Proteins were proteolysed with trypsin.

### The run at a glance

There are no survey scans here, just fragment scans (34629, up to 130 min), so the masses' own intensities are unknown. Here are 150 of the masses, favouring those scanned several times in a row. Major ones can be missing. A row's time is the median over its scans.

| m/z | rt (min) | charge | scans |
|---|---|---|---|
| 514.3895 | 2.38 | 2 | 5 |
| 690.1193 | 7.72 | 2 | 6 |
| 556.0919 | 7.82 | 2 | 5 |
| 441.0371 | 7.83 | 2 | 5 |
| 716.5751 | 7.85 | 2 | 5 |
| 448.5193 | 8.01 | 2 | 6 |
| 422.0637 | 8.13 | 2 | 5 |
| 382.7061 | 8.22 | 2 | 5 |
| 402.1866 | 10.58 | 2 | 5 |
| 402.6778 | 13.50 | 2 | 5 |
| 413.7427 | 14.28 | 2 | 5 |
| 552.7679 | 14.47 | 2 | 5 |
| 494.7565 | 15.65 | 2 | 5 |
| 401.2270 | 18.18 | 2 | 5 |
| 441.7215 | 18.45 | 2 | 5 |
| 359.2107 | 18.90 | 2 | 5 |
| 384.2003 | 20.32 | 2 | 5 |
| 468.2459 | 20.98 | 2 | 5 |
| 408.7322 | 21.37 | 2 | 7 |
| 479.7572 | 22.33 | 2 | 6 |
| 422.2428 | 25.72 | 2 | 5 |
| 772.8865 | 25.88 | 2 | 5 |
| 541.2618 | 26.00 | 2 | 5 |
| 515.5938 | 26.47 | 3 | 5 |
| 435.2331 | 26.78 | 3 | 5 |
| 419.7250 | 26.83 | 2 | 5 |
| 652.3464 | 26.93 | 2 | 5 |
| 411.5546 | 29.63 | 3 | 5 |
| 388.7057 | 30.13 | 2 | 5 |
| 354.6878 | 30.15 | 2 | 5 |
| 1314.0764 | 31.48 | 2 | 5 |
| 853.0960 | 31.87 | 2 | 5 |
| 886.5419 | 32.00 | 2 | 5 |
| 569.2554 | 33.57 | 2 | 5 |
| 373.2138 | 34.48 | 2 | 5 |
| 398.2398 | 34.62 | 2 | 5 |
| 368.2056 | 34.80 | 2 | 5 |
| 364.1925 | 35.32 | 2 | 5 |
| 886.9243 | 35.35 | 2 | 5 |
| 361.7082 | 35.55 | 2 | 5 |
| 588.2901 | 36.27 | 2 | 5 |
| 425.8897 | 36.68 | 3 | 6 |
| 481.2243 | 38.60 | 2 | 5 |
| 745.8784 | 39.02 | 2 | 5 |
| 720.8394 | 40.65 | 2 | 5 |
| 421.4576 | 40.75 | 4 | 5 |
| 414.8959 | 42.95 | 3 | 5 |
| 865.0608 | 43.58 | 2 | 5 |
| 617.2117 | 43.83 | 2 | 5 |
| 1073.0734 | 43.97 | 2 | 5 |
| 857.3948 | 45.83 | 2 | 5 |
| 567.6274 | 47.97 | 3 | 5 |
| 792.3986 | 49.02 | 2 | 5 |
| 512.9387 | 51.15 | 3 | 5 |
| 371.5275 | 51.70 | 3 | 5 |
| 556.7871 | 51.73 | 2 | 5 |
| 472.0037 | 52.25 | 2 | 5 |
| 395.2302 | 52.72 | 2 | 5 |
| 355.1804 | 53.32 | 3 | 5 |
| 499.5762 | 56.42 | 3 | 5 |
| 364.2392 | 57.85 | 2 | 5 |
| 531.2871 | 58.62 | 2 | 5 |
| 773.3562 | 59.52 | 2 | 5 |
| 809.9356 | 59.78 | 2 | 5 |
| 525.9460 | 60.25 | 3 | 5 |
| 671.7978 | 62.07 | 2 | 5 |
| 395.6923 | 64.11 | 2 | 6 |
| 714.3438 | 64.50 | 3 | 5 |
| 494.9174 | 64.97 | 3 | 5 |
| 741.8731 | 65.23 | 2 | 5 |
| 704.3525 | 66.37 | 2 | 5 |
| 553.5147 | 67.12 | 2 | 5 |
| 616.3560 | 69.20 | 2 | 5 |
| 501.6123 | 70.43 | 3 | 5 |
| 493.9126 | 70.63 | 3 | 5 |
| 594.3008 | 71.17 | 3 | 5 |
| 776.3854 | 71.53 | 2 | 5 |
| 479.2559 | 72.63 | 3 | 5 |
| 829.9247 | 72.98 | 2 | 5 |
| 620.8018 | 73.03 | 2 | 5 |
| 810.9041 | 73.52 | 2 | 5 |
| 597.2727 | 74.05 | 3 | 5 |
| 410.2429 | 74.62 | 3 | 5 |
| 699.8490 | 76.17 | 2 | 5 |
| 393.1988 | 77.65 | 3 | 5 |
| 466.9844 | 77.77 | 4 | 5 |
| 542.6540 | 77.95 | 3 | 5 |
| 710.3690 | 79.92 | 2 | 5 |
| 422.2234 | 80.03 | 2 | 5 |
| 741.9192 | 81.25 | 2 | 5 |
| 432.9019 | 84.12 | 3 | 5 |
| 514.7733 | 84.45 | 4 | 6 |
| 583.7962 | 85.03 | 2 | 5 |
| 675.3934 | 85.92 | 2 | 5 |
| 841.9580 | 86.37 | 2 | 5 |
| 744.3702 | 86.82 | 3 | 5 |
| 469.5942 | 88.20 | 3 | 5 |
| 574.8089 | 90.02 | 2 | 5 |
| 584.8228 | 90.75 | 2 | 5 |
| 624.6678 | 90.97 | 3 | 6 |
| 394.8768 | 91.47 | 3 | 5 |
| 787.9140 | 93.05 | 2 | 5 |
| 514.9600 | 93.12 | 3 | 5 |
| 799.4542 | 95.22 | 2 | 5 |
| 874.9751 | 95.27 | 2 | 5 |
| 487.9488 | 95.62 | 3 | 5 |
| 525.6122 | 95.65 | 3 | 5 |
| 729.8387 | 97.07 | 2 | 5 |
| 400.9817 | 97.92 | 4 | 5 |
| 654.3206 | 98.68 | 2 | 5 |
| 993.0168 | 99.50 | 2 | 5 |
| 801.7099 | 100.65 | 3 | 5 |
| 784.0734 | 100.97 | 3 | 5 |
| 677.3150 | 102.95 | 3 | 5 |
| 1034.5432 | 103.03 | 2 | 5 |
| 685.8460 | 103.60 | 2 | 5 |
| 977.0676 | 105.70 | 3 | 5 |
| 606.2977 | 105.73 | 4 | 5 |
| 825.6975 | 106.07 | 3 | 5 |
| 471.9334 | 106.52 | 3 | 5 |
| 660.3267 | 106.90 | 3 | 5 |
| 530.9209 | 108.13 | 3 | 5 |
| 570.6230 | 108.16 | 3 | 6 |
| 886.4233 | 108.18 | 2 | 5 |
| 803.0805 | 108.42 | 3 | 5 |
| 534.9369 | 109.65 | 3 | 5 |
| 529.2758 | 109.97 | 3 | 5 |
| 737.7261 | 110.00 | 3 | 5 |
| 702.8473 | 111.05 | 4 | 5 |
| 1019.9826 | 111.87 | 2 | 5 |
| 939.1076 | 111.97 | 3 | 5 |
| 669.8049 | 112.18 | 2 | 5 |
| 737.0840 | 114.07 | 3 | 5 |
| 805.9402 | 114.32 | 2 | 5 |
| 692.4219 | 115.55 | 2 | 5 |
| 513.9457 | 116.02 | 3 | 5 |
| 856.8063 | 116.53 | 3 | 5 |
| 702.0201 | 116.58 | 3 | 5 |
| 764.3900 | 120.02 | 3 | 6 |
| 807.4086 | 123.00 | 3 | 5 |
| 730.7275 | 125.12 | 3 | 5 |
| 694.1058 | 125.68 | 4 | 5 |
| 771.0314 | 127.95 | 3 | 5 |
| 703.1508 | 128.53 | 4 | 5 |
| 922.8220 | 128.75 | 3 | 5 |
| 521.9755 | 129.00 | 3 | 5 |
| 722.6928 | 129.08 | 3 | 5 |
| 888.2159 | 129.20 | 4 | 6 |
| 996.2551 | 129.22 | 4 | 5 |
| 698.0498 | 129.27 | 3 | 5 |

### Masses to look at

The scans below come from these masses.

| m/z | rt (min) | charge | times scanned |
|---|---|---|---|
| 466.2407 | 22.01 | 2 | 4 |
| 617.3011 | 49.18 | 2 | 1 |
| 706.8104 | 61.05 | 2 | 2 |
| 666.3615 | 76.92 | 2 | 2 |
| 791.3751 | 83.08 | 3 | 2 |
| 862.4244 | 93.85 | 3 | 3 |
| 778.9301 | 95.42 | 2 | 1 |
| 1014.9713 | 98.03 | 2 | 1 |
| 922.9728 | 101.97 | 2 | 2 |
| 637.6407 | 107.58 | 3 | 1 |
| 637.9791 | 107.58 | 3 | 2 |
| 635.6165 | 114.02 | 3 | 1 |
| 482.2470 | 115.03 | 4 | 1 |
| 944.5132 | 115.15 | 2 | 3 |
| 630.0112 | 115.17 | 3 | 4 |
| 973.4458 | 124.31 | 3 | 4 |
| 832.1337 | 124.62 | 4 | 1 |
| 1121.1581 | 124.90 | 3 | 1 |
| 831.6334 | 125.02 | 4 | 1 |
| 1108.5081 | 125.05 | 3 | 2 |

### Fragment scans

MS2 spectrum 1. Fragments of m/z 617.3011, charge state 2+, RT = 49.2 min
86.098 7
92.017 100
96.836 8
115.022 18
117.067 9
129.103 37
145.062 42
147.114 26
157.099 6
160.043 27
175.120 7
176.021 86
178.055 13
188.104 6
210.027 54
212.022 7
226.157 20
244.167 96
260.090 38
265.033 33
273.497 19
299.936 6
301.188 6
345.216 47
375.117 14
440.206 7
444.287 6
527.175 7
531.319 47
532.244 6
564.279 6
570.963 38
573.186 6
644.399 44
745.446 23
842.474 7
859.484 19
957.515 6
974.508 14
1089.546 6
Proposed sequence: SGDDNTLSVTPK
Conf.: 0.99
Annotation:
y2 244.167
y3 345.216
y5 531.319
y6 644.399
b2 145.062
b3 260.090
y1-H2O 129.103
y1 147.114
y7 745.446
y2-H2O 226.157
y8 859.484
y9 974.508
b4 375.117
a2 117.067
immonium L/I 86.098
y8-NH3 842.474
y10 1089.546
y4 444.287
b6-NH3 573.186

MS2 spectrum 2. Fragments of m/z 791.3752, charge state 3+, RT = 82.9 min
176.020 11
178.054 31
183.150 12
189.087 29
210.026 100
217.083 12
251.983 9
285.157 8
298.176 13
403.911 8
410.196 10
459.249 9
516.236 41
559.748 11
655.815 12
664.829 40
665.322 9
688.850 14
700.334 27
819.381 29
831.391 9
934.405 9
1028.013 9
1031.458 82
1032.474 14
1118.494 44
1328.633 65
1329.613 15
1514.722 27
Proposed sequence: SETGTGNIVNAPLSPDTGSDHFR
Conf.: 0.90
Annotation:
y9 1031.458
y12 1328.633
y10 1118.494
y9^2 516.236
y12^2 664.829
y7 819.381
a2 189.087
y13^2 700.334
internal-PLS 298.176
y12-H2O^2 655.815
b2 217.083
y10^2 559.748
y7^2 410.196
y8 934.405
y20^2 1028.013
y3 459.249
internal-GNI 285.157

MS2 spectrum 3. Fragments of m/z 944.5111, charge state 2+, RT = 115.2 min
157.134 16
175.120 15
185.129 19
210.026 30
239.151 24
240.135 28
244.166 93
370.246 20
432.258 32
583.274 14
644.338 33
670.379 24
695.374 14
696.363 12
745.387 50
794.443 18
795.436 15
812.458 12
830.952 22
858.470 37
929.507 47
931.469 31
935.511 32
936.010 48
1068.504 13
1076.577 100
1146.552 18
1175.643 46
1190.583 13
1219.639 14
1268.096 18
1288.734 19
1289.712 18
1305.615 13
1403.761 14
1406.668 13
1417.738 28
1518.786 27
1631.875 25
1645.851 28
Proposed sequence: QKIDDLVFAITPDASVR
Conf.: 0.99
Annotation:
y10 1076.577
y7 745.387
precursor-NH3^2 936.010
y9 929.507
y11 1175.643
y8 858.470
y6 644.338
y4 432.258
precursor-H2O^2 935.511
b2-NH3 240.135
y14 1518.786
y15 1631.875
b2-H2O 239.151
b3 370.246
y12 1288.734
internal-AI 185.129
b7-H2O 794.443
internal-AI-CO 157.134
y1 175.120
b5-NH3 583.274
b6-H2O 695.374
y13 1403.761
b6-NH3 696.363
b7 812.458

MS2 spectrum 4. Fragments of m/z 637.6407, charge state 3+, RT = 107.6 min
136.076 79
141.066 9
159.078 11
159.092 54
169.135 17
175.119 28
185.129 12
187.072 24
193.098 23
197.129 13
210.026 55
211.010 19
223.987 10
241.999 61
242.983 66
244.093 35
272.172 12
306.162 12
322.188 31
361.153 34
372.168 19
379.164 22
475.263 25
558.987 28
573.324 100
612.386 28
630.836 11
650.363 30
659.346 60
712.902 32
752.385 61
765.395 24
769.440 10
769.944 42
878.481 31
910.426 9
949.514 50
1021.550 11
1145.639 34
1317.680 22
Proposed sequence: ADGYWGDPVALDKAEFR picked at isotope +1
Conf.: 0.99
Annotation:
y10^2 573.324
immonium Y 136.076
y13^2 752.385
y12^2 659.346
immonium W 159.092
y8 949.514
b3 244.093
y10 1145.639
y7 878.481
y2 322.188
y5 650.363
y1 175.119
y8^2 475.263
y6 765.395
b2 187.072
y12 1317.680
internal-PV-CO 169.135
internal-PV 197.129
internal-AL 185.129
a2 159.078
y11^2 630.836

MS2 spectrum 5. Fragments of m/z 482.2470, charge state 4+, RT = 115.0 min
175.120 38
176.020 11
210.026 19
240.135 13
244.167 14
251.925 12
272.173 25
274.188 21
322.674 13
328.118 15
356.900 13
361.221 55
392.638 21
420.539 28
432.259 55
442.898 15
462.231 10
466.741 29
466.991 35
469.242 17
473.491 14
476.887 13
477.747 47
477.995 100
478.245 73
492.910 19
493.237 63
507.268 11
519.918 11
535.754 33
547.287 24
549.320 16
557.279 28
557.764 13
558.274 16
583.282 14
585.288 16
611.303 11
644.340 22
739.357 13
Proposed sequence: unidentified

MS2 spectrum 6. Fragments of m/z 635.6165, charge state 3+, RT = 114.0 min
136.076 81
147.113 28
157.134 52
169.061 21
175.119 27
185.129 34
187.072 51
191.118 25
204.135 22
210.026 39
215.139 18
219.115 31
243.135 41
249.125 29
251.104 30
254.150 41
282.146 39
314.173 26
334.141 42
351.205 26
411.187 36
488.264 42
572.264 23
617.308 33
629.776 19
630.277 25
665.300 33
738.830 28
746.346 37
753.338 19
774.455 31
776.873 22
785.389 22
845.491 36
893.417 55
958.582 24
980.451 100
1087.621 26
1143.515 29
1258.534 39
Proposed sequence: EGLEFADYSFEEHFGK
Conf.: 0.99
Annotation:
y8 980.451
immonium Y 136.076
y7 893.417
b2 187.072
internal-FAD 334.141
y4 488.264
internal-LE 243.135
y10 1258.534
b3-H2O 282.146
y6 746.346
b4-H2O 411.187
y5 617.308
y11^2 665.300
internal-FA 219.115
internal-YS 251.104
y9 1143.515
y1 147.113
y12^2 738.830
y3 351.205
internal-FA-CO 191.118
y10^2 isotope 630.277
y9^2 572.264
y2 204.135
b2-H2O 169.061
y10^2 629.776
internal-LE-CO 215.139

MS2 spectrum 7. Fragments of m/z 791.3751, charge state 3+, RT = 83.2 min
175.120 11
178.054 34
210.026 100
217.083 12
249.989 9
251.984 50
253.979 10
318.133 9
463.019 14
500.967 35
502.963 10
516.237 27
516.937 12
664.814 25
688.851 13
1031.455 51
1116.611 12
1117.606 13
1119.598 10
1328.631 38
Same precursor as scan 2 and at about the same time. The peaks in common include scan 2's b2, y9, y9^2, y12 and y12^2.
Proposed sequence: SETGTGNIVNAPLSPDTGSDHFR
Conf.: 0.60
Annotation:
y9 1031.455
y12 1328.631
y9^2 516.237
y12^2 664.814
b2 217.083
y1 175.120
b3 318.133

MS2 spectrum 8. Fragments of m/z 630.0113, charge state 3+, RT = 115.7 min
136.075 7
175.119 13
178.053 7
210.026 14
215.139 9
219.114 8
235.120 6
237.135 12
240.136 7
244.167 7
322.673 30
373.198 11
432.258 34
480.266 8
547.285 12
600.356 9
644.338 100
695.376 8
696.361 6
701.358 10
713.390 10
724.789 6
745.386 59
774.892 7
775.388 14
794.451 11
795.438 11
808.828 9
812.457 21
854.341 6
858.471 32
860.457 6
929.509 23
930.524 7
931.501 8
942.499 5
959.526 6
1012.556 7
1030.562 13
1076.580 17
The same neutral mass as scan 3, at another charge. Recurring here: that scan's b7, y1, y4, y6, y7, y8, y9 and y10.
Proposed sequence: QKIDDLVFAITPDASVR
Conf.: 0.99
Annotation:
y6 644.338
y7 745.386
y4 432.258
y8 858.471
y6^2 322.673
y9 929.509
b7 812.457
y10 1076.580
b9 1030.562
y1 175.119
y5 547.285
b7-H2O 794.451
y7^2 373.198
b6 713.390
internal-IT 215.139
b6-H2O 695.376
b8^2 480.266
internal-FA 219.114
b2-NH3 240.136
b9-H2O 1012.556
b6-NH3 696.361
b8 959.526
b8-NH3 942.499

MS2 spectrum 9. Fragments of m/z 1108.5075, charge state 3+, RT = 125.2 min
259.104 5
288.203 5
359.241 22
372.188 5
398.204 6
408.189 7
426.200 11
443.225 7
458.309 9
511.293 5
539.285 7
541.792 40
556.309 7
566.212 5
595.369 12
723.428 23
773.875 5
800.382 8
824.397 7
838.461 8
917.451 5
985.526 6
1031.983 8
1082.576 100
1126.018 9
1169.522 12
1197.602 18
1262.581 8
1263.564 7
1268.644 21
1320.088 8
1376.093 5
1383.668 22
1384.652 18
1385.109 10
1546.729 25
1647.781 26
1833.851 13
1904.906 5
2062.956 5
Proposed sequence: ALGSNLEDWSGMGTAWTYDADPFDQHVAIR
Conf.: 0.99
Annotation:
y9 1082.576
y9^2 541.792
y14 1647.781
y13 1546.729
y6 723.428
y12 1383.668
y3 359.241
y11 1268.644
y10 1197.602
y15 1833.851
y21^2 1169.522
y5 595.369
b5-NH3 426.200
y20^2 1126.018
y4 458.309
y23^2 1320.088
y22^2 1262.581
y7 838.461
y18^2 1031.983
b8 800.382
y14^2 824.397
b5 443.225
b6-NH3 539.285
b6 556.309
y8 985.526
internal-GSN 259.104
y18 2062.956
y2 288.203
y16 1904.906
internal-LGSN 372.188
y24-NH3^2 1376.093
y13^2 773.875

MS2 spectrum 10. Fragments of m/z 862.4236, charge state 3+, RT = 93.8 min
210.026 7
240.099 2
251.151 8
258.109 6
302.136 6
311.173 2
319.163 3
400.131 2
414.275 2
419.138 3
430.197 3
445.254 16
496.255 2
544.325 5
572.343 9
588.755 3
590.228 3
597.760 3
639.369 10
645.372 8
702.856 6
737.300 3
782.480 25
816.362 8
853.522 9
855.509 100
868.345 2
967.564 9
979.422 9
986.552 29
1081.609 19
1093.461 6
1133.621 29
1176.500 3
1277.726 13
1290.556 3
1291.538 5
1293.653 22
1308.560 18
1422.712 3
Proposed sequence: HLYEGTDYNTNPVNNAPIGTGPLK
Conf.: 0.99
Annotation:
y8 782.480
y11 1081.609
b11 1308.560
y13 1277.726
y13^2 639.369
y6 572.343
y9 853.522
y10 967.564
b8 979.422
b7 816.362
b2 251.151
b9 1093.461
b11-NH3 1291.538
b10^2 597.760
b10-H2O 1176.500
b11-H2O 1290.556
b10-H2O^2 588.755
y4 414.275
internal-PVNNA 496.255
internal-NPV 311.173

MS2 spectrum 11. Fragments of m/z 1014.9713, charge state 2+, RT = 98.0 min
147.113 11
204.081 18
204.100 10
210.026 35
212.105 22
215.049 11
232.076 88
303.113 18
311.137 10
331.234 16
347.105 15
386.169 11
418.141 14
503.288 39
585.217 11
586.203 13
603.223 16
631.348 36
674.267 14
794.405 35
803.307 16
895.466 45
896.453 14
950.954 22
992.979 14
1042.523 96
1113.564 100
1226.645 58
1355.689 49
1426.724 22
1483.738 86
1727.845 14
Proposed sequence: AC(+57.02)ADQGAELAFTYQGDALK
Conf.: 0.99
Annotation:
y10 1113.564
y9 1042.523
b2 232.076
y14 1483.738
y11 1226.645
y12 1355.689
y8 895.466
y5 503.288
y6 631.348
y7 794.405
y13 1426.724
a2 204.081
b3 303.113
y3 331.234
b8 803.307
b6 603.223
internal-C(+57.02)AD 347.105
b7 674.267
b4 418.141
b6-NH3 586.203
b6-H2O 585.217
internal-QGAE 386.169
y1 147.113

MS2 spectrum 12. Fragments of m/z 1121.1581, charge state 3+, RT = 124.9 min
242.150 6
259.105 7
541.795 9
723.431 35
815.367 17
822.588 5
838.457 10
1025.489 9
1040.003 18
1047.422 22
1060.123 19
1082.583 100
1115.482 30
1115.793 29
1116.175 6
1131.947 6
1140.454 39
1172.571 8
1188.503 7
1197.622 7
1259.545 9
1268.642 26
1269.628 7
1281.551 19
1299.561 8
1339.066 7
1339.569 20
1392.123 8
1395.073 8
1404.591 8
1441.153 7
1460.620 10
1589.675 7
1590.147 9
Proposed sequence: ALGSNLEDWSGMGTAWTYDADPFDQHVAIR with a potassium ion in place of a proton (+37.956 Da) (unlocalised)
Conf.: 0.40
Annotation:
y9 1082.583
y6 723.431
precursor-NH3^3 1115.482
y11 1268.642
y23^2 isotope 1339.569
y22^2 1281.551
y7 838.457
y9^2 541.795
y12-NH3 1404.591
y24-NH3^2 1395.073
y23^2 1339.066
y21^2 1188.503
internal-GSN 259.105
y10 1197.622
b3 242.150

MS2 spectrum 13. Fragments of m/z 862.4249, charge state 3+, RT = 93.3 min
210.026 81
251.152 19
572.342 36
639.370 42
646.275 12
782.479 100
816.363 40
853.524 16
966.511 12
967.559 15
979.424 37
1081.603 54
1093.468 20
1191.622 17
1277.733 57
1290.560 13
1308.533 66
The same precursor as scan 10. Shared peaks include that scan's b11, y6, y8, y9, y10, y11, y13 and y13^2.
Proposed sequence: HLYEGTDYNTNPVNNAPIGTGPLK
Conf.: 0.90
Annotation:
y8 782.479
b11 1308.533
y13 1277.733
y11 1081.603
y13^2 639.370
b7 816.363
b8 979.424
y6 572.342
b9 1093.468
b2 251.152
y9 853.524
y10 967.559
b11-H2O 1290.560
b11-NH3^2 646.275

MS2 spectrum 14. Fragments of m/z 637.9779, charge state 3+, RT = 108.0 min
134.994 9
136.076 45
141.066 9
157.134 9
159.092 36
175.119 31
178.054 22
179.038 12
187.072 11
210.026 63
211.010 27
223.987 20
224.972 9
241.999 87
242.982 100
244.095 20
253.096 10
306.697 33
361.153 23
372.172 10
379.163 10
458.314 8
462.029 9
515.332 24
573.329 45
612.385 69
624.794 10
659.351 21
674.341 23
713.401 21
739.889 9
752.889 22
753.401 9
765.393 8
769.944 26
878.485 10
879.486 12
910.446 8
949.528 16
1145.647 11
Proposed sequence: ADGYWGDPVALDKAEFR picked at isotope +2
Conf.: 0.99
Annotation:
y10^2 573.329
immonium Y 136.076
immonium W 159.092
y1 175.119
y12^2 659.351
b3 244.095
y8 949.528
y7 isotope 879.486
y10 1145.647
b2 187.072
y7 878.485
y6 765.393

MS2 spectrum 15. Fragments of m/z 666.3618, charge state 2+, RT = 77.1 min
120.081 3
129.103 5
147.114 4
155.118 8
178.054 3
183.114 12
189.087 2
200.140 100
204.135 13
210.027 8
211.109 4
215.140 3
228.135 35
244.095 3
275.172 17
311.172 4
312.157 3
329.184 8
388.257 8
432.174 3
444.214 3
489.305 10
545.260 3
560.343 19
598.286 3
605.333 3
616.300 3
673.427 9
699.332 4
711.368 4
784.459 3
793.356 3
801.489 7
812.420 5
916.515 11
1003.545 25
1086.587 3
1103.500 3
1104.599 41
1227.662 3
Proposed sequence: NLTSDQIATIAGK
Conf.: 0.99
Annotation:
a2 200.140
y11 1104.599
b2 228.135
y10 1003.545
y6 560.343
y3 275.172
y2 204.135
y9 916.515
y5 489.305
y7 673.427
y4 388.257
b3 329.184
y8 801.489
y1-H2O 129.103
b3-H2O 311.172
b2-NH3 211.109
y1 147.114
internal-TSDQ 432.174
y11-H2O 1086.587
internal-LT 215.140
y8-NH3 784.459
b3-NH3 312.157
internal-SDQI 444.214
internal-DQ 244.095
internal-TS 189.087

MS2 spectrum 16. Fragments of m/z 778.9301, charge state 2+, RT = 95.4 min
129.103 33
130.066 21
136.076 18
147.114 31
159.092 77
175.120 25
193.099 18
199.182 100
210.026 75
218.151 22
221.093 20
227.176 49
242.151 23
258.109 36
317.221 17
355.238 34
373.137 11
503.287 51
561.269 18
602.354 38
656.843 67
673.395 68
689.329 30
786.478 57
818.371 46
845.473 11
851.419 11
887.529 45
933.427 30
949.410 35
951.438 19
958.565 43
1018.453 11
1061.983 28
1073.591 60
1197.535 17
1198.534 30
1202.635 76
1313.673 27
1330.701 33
Proposed sequence: LLQEDATLAVADVAK
Conf.: 0.99
Annotation:
a2 199.182
y12 1202.635
y7 673.395
y13-H2O^2 656.843
y11 1073.591
y8 786.478
y5 503.287
b2 227.176
y9 887.529
y10 958.565
y6 602.354
internal-QE 258.109
b3 355.238
y13 1330.701
y1-H2O 129.103
y1 147.114
y13-NH3 1313.673
internal-LQ 242.151
y2 218.151
y3 317.221
internal-QED 373.137
Likely interfering peptide: IGEVHDGAATMDWMEQEQER/3 at m/z 778.00, with y1 175.120, y4 561.269, y5 689.329, y6 818.371, y7 949.410, b12 1197.535

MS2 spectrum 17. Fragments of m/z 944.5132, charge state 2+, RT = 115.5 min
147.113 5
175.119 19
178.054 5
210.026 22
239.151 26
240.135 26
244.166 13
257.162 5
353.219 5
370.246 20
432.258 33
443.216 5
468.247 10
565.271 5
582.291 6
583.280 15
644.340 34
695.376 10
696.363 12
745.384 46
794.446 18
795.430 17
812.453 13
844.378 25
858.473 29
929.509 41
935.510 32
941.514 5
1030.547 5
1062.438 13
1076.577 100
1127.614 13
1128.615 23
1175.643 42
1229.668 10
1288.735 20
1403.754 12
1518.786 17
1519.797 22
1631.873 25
The same neutral mass as scan 8, in a different charge state and at about the same time. Recurring here: scan 8's b9, y1, y4, y6, y7, y8, y9 and y10.
Proposed sequence: QKIDDLVFAITPDASVR
Conf.: 0.99
Annotation:
y10 1076.577
y7 745.384
y11 1175.643
y9 929.509
y6 644.340
y4 432.258
precursor-H2O^2 935.510
y8 858.473
b2-H2O 239.151
b2-NH3 240.135
y15 1631.873
y14 isotope 1519.797
b3 370.246
y12 1288.735
y1 175.119
b7-H2O 794.446
b7-NH3 795.430
y14 1518.786
b5-NH3 583.280
b7 812.453
y13 1403.754
b6-NH3 696.363
b6-H2O 695.376
b4-NH3 468.247
b5-H2O 582.291
b3-NH3 353.219
internal-DDLV 443.216
b2 257.162
b8-H2O 941.514
b9 1030.547

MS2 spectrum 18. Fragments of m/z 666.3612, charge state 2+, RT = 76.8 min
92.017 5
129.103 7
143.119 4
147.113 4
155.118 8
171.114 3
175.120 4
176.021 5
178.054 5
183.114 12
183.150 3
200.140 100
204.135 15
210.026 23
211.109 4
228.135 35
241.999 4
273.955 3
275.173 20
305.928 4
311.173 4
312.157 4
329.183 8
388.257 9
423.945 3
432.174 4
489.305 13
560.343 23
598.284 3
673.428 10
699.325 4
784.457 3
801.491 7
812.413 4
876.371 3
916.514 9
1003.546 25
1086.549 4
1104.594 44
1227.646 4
Same precursor as scan 15 and at about the same time. The peaks in common include that scan's y4, y5, y6, y7, y8, y9, y10 and y11.
Proposed sequence: NLTSDQIATIAGK
Conf.: 0.99
Annotation:
a2 200.140
y11 1104.594
b2 228.135
y10 1003.546
y6 560.343
y3 275.173
y2 204.135
y5 489.305
y7 673.428
y4 388.257
y9 916.514
b3 329.183
y1-H2O 129.103
y8 801.491
b2-NH3 211.109
b3-H2O 311.173
b3-NH3 312.157
y1 147.113
internal-TSDQ 432.174
y8-NH3 784.457

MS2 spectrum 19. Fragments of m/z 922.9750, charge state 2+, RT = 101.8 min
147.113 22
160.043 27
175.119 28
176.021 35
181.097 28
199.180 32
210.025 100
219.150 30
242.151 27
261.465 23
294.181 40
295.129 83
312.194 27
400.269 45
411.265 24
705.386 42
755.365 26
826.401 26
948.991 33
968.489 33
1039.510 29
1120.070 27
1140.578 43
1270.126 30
Proposed sequence: LQQEQGAAAAATPTIVFE
Conf.: 0.90
Annotation:
y2 295.129
b12 1140.578
y6 705.386
internal-PTI-H2O 294.181
b10 968.489
b11 1039.510
internal-PTI 312.194
b2 242.151
b7 755.365
b8 826.401

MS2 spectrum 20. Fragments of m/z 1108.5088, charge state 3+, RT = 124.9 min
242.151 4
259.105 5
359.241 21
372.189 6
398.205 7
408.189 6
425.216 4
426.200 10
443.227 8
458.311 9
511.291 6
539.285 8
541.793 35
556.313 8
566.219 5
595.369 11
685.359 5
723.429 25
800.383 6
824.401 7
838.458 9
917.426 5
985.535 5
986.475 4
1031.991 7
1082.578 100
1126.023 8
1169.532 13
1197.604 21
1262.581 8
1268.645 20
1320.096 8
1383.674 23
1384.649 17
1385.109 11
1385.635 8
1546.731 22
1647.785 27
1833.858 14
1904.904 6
Same precursor as scan 9 and at about the same time. The peaks in common include scan 9's y14^2, y15, y16, y18^2, y20^2, y21^2, y22^2 and y23^2.
Proposed sequence: ALGSNLEDWSGMGTAWTYDADPFDQHVAIR
Conf.: 0.99
Annotation:
y9 1082.578
y9^2 541.793
y14 1647.785
y6 723.429
y12 1383.674
y13 1546.731
y3 359.241
y10 1197.604
y11 1268.645
y15 1833.858
y21^2 1169.532
y5 595.369
b5-NH3 426.200
y4 458.311
y7 838.458
y23^2 1320.096
y22^2 1262.581
b6 556.313
y20^2 1126.023
b6-NH3 539.285
b5 443.227
y18^2 1031.991
y14^2 824.401
y16 1904.904
b8 800.383
internal-LGSN 372.189
internal-GSN 259.105
y8 985.535
b7 685.359
y15^2 917.426
b3 242.151
b5-H2O 425.216
b9 986.475

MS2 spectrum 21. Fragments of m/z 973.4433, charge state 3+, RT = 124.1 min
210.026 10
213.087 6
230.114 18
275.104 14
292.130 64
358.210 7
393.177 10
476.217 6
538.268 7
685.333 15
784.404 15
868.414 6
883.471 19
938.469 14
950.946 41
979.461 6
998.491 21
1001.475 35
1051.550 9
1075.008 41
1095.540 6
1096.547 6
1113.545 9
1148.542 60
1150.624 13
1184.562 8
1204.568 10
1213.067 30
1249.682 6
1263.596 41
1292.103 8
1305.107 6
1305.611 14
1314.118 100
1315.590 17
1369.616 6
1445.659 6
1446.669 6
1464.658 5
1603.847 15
Proposed sequence: YQTTEFFTPSRDFNADDVVFSFER
Conf.: 0.99
Annotation:
y22^2 1314.118
b2 292.130
y19^2 1148.542
y21^2 1263.596
y18^2 1075.008
y16^2 950.946
y17^2 1001.475
y20^2 1213.067
y8 998.491
y7 883.471
internal-QT 230.114
y6 784.404
y5 685.333
b2-NH3 275.104
y22-NH3^2 1305.611
y20-NH3^2 1204.568
b3 393.177
y10 1184.562
y4 538.268
y22-H2O^2 1305.107
y23-NH3^2 1369.616
b4-H2O 476.217
y12 isotope 1446.669
y12 1445.659

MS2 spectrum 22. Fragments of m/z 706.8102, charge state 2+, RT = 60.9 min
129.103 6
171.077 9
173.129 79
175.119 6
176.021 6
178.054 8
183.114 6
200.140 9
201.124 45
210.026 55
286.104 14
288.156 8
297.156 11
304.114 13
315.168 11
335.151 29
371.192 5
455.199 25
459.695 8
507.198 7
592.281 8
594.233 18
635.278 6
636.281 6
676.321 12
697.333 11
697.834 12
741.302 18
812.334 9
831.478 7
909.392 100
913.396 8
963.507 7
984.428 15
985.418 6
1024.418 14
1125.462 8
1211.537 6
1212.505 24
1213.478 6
Proposed sequence: SISTDPAFSGDC(+57.02)R
Conf.: 0.99
Annotation:
y8 909.392
a2 173.129
b2 201.124
y2 335.151
y8^2 455.199
y11 1212.505
y5 594.233
y6 741.302
internal-STD-H2O 286.104
y9 1024.418
internal-STD 304.114
y7 812.334
b3 288.156
y10 1125.462
y4 507.198
b2-H2O 183.114
y1 175.119
b4-H2O 371.192

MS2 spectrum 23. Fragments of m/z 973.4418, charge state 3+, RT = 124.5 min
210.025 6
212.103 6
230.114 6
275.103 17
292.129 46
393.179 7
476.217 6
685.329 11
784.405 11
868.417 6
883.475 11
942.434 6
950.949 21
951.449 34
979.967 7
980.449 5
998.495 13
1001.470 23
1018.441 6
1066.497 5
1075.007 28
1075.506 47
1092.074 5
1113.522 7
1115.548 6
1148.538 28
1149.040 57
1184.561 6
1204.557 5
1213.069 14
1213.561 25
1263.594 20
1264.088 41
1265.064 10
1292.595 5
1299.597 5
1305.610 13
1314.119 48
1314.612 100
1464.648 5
The same precursor as scan 21 and at about the same time. The peaks in common include that scan's y10, y16^2, y17^2, y18^2, y19^2, y20^2, y21^2 and y22^2.
Proposed sequence: YQTTEFFTPSRDFNADDVVFSFER
Conf.: 0.90
Annotation:
y22^2 isotope 1314.612
y19^2 isotope 1149.040
y22^2 1314.119
y18^2 isotope 1075.506
b2 292.129
y21^2 isotope 1264.088
y16^2 isotope 951.449
y19^2 1148.538
y18^2 1075.007
y20^2 isotope 1213.561
y17^2 1001.470
y16^2 950.949
y21^2 1263.594
b2-NH3 275.103
y20^2 1213.069
y8 998.495
y22-NH3^2 1305.610
y7 883.475
y5 685.329
y6 784.405
y9 1113.522
b3 393.179
y10 1184.561
y16-NH3^2 942.434
b8 1018.441
b4-H2O 476.217
internal-QT-H2O 212.103
internal-QT 230.114
y18-NH3^2 1066.497
b22-NH3^2 1299.597
y20-NH3^2 1204.557

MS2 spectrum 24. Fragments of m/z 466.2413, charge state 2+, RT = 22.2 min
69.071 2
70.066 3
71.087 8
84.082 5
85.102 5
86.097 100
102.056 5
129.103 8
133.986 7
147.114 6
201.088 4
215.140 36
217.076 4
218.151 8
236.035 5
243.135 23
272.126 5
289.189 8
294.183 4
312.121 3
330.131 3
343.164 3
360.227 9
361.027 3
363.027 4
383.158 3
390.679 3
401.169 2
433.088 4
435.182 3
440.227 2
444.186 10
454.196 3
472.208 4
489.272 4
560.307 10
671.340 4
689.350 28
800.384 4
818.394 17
Proposed sequence: IEEAEAAAK
Conf.: 0.99
Annotation:
immonium L/I 86.097
a2 215.140
y7 689.350
b2 243.135
y8 818.394
y6 560.307
y4 360.227
y2 218.151
y3 289.189
y1-H2O 129.103
y1 147.114
immonium K-NH3 84.082
internal-AEA 272.126
immonium E 102.056
y7-H2O 671.340
y5 489.272
y8-H2O 800.384
internal-EA 201.088
internal-EEA 330.131
internal-AEAA 343.164
internal-EEA-H2O 312.121
internal-EAEA 401.169

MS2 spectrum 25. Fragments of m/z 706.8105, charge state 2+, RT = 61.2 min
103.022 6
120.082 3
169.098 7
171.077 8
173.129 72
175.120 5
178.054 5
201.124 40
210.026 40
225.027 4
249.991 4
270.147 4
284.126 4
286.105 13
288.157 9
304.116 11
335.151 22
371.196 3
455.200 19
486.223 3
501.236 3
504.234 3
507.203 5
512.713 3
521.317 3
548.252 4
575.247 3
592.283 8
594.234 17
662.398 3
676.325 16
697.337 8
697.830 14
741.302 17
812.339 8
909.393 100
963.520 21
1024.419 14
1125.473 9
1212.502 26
The same precursor as scan 22 and at about the same time. The peaks in common include scan 22's y5, y6, y7, y8, y8^2, y9, y10 and y11.
Proposed sequence: SISTDPAFSGDC(+57.02)R
Conf.: 0.99
Annotation:
y8 909.393
a2 173.129
b2 201.124
y11 1212.502
y2 335.151
y8^2 455.200
y6 741.302
y5 594.234
y9 1024.419
internal-STD-H2O 286.105
internal-STD 304.116
y10 1125.473
b3 288.157
y7 812.339
internal-PA 169.098
y4 507.203
y1 175.120
b3-H2O 270.147
internal-DPA 284.126
b5 504.234
b5-H2O 486.223
b4-H2O 371.196
immonium F 120.082
y9^2 512.713
internal-PAFSGD 575.247

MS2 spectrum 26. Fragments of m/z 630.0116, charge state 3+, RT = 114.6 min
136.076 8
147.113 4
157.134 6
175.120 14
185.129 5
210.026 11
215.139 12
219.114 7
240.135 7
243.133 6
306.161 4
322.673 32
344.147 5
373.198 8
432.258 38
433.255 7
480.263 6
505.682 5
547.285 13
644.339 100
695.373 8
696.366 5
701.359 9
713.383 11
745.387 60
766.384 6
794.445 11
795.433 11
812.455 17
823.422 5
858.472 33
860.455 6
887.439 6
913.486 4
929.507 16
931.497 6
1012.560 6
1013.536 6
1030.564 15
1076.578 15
Same precursor as scan 8. Recurring here: scan 8's y5, y6, y6^2, y7, y7^2, y8, y9 and y10.
Proposed sequence: QKIDDLVFAITPDASVR
Conf.: 0.99
Annotation:
y6 644.339
y7 745.387
y4 432.258
y8 858.472
y6^2 322.673
b7 812.455
y9 929.507
b9 1030.564
y10 1076.578
y1 175.120
y5 547.285
internal-IT 215.139
b6 713.383
b7-NH3 795.433
b7-H2O 794.445
y7^2 373.198
b6-H2O 695.373
b2-NH3 240.135
internal-FA 219.114
b9-NH3 1013.536
internal-AI-CO 157.134
b8^2 480.263
b9-H2O 1012.560
internal-IDD 344.147
internal-AI 185.129

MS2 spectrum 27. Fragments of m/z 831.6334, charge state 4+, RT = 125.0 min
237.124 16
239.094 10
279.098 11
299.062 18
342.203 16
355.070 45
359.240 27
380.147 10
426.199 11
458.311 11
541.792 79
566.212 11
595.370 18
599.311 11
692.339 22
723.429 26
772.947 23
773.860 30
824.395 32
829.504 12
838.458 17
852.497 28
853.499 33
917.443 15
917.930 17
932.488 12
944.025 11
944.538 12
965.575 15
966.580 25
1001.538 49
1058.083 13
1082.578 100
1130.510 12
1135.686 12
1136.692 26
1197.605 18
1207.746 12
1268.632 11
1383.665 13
The same neutral mass as scan 20, at another charge and at about the same time. Shared peaks include that scan's y7, y9, y9^2, y10, y11, y12, y14^2 and y15^2.
Proposed sequence: ALGSNLEDWSGMGTAWTYDADPFDQHVAIR
Conf.: 0.90
Annotation:
y9 1082.578
y9^2 541.792
y14^2 824.395
y13^2 773.860
y3 359.240
y6 723.429
y12^2 692.339
y10 1197.605
y5 595.370
y7 838.458
y15^2 917.443
y12 1383.665
b11 1130.510
y10^2 599.311
internal-YD 279.098
y4 458.311
b5-NH3 426.199
y11 1268.632
internal-TYD 380.147

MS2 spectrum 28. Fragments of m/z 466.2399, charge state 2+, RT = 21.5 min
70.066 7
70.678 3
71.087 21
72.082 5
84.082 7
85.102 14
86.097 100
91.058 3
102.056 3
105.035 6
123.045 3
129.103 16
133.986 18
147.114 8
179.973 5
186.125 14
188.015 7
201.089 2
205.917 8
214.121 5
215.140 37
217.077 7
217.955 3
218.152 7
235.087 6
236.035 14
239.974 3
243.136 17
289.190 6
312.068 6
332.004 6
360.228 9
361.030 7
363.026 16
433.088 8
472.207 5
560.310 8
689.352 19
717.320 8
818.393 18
The same precursor as scan 24. Shared peaks include that scan's b2, y1, y2, y3, y4, y6, y7 and y8.
Proposed sequence: IEEAEAAAK
Conf.: 0.99
Annotation:
immonium L/I 86.097
a2 215.140
y7 689.352
y8 818.393
b2 243.136
y1-H2O 129.103
y4 360.228
y6 560.310
y1 147.114
y2 218.152
immonium K-NH3 84.082
y3 289.190
internal-AAA 214.121
immonium E 102.056
internal-EA 201.089

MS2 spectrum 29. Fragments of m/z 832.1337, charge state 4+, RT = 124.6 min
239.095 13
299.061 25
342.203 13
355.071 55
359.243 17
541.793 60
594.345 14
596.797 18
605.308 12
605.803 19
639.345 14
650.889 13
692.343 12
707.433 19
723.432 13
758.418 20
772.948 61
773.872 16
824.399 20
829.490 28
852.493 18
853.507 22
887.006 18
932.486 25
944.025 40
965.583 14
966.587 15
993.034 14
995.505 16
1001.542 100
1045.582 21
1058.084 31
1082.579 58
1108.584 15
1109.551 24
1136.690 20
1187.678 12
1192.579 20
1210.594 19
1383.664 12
Proposed sequence: ALGSNLEDWSGMGTAWTYDADPFDQHVAIR picked at isotope +2
Conf.: 0.60
Annotation:
y9^2 541.793
y9 1082.579
y14^2 824.399
y3 359.243
y13^2 773.872
y6 723.432
y12^2 692.343
y12 1383.664

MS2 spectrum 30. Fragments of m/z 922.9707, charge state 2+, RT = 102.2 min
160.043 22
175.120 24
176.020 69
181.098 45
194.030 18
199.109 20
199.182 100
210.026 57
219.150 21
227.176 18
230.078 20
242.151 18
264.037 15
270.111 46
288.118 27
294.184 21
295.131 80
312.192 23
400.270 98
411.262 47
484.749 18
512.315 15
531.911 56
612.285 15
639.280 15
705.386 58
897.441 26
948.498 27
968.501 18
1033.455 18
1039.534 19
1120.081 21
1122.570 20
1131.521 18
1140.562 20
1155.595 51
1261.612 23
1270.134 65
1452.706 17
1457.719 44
The same precursor as scan 19 and at about the same time. Recurring here: scan 19's b2, b10, b11, b12, y2 and y6.
Proposed sequence: LQQEQGAAAAATPTIVFE
Conf.: 0.80
Annotation:
y2 295.131
y6 705.386
internal-PTIV 411.262
y15-H2O 1457.719
y9 948.498
b9 897.441
internal-PTI 312.192
internal-PTI-H2O 294.184
b12-H2O 1122.570
b12 1140.562
b11 1039.534
b2 242.151
b10 968.501

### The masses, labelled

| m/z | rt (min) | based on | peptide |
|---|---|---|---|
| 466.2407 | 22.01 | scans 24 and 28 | IEEAEAAAK |
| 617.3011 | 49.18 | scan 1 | SGDDNTLSVTPK |
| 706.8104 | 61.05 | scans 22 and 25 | SISTDPAFSGDC(+57.02)R |
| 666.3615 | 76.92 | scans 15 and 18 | NLTSDQIATIAGK |
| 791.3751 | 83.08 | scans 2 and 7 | SETGTGNIVNAPLSPDTGSDHFR |
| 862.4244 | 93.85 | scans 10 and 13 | HLYEGTDYNTNPVNNAPIGTGPLK |
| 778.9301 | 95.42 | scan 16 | LLQEDATLAVADVAK |
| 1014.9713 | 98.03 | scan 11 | AC(+57.02)ADQGAELAFTYQGDALK |
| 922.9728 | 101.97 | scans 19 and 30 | LQQEQGAAAAATPTIVFE |
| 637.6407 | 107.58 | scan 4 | ADGYWGDPVALDKAEFR picked at isotope +1 |
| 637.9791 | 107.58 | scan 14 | ADGYWGDPVALDKAEFR picked at isotope +2 |
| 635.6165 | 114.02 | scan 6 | EGLEFADYSFEEHFGK |
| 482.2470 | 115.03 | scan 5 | unknown |
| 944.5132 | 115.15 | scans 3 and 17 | QKIDDLVFAITPDASVR |
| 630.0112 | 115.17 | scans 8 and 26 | QKIDDLVFAITPDASVR |
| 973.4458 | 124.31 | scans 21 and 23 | YQTTEFFTPSRDFNADDVVFSFER |
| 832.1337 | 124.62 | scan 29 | ALGSNLEDWSGMGTAWTYDADPFDQHVAIR picked at isotope +2 (uncertain) |
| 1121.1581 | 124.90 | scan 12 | ALGSNLEDWSGMGTAWTYDADPFDQHVAIR + a potassium ion in place of a proton (+37.956 Da) (site open) (only a guess) |
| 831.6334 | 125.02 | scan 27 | ALGSNLEDWSGMGTAWTYDADPFDQHVAIR |
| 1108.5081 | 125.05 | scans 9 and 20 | ALGSNLEDWSGMGTAWTYDADPFDQHVAIR |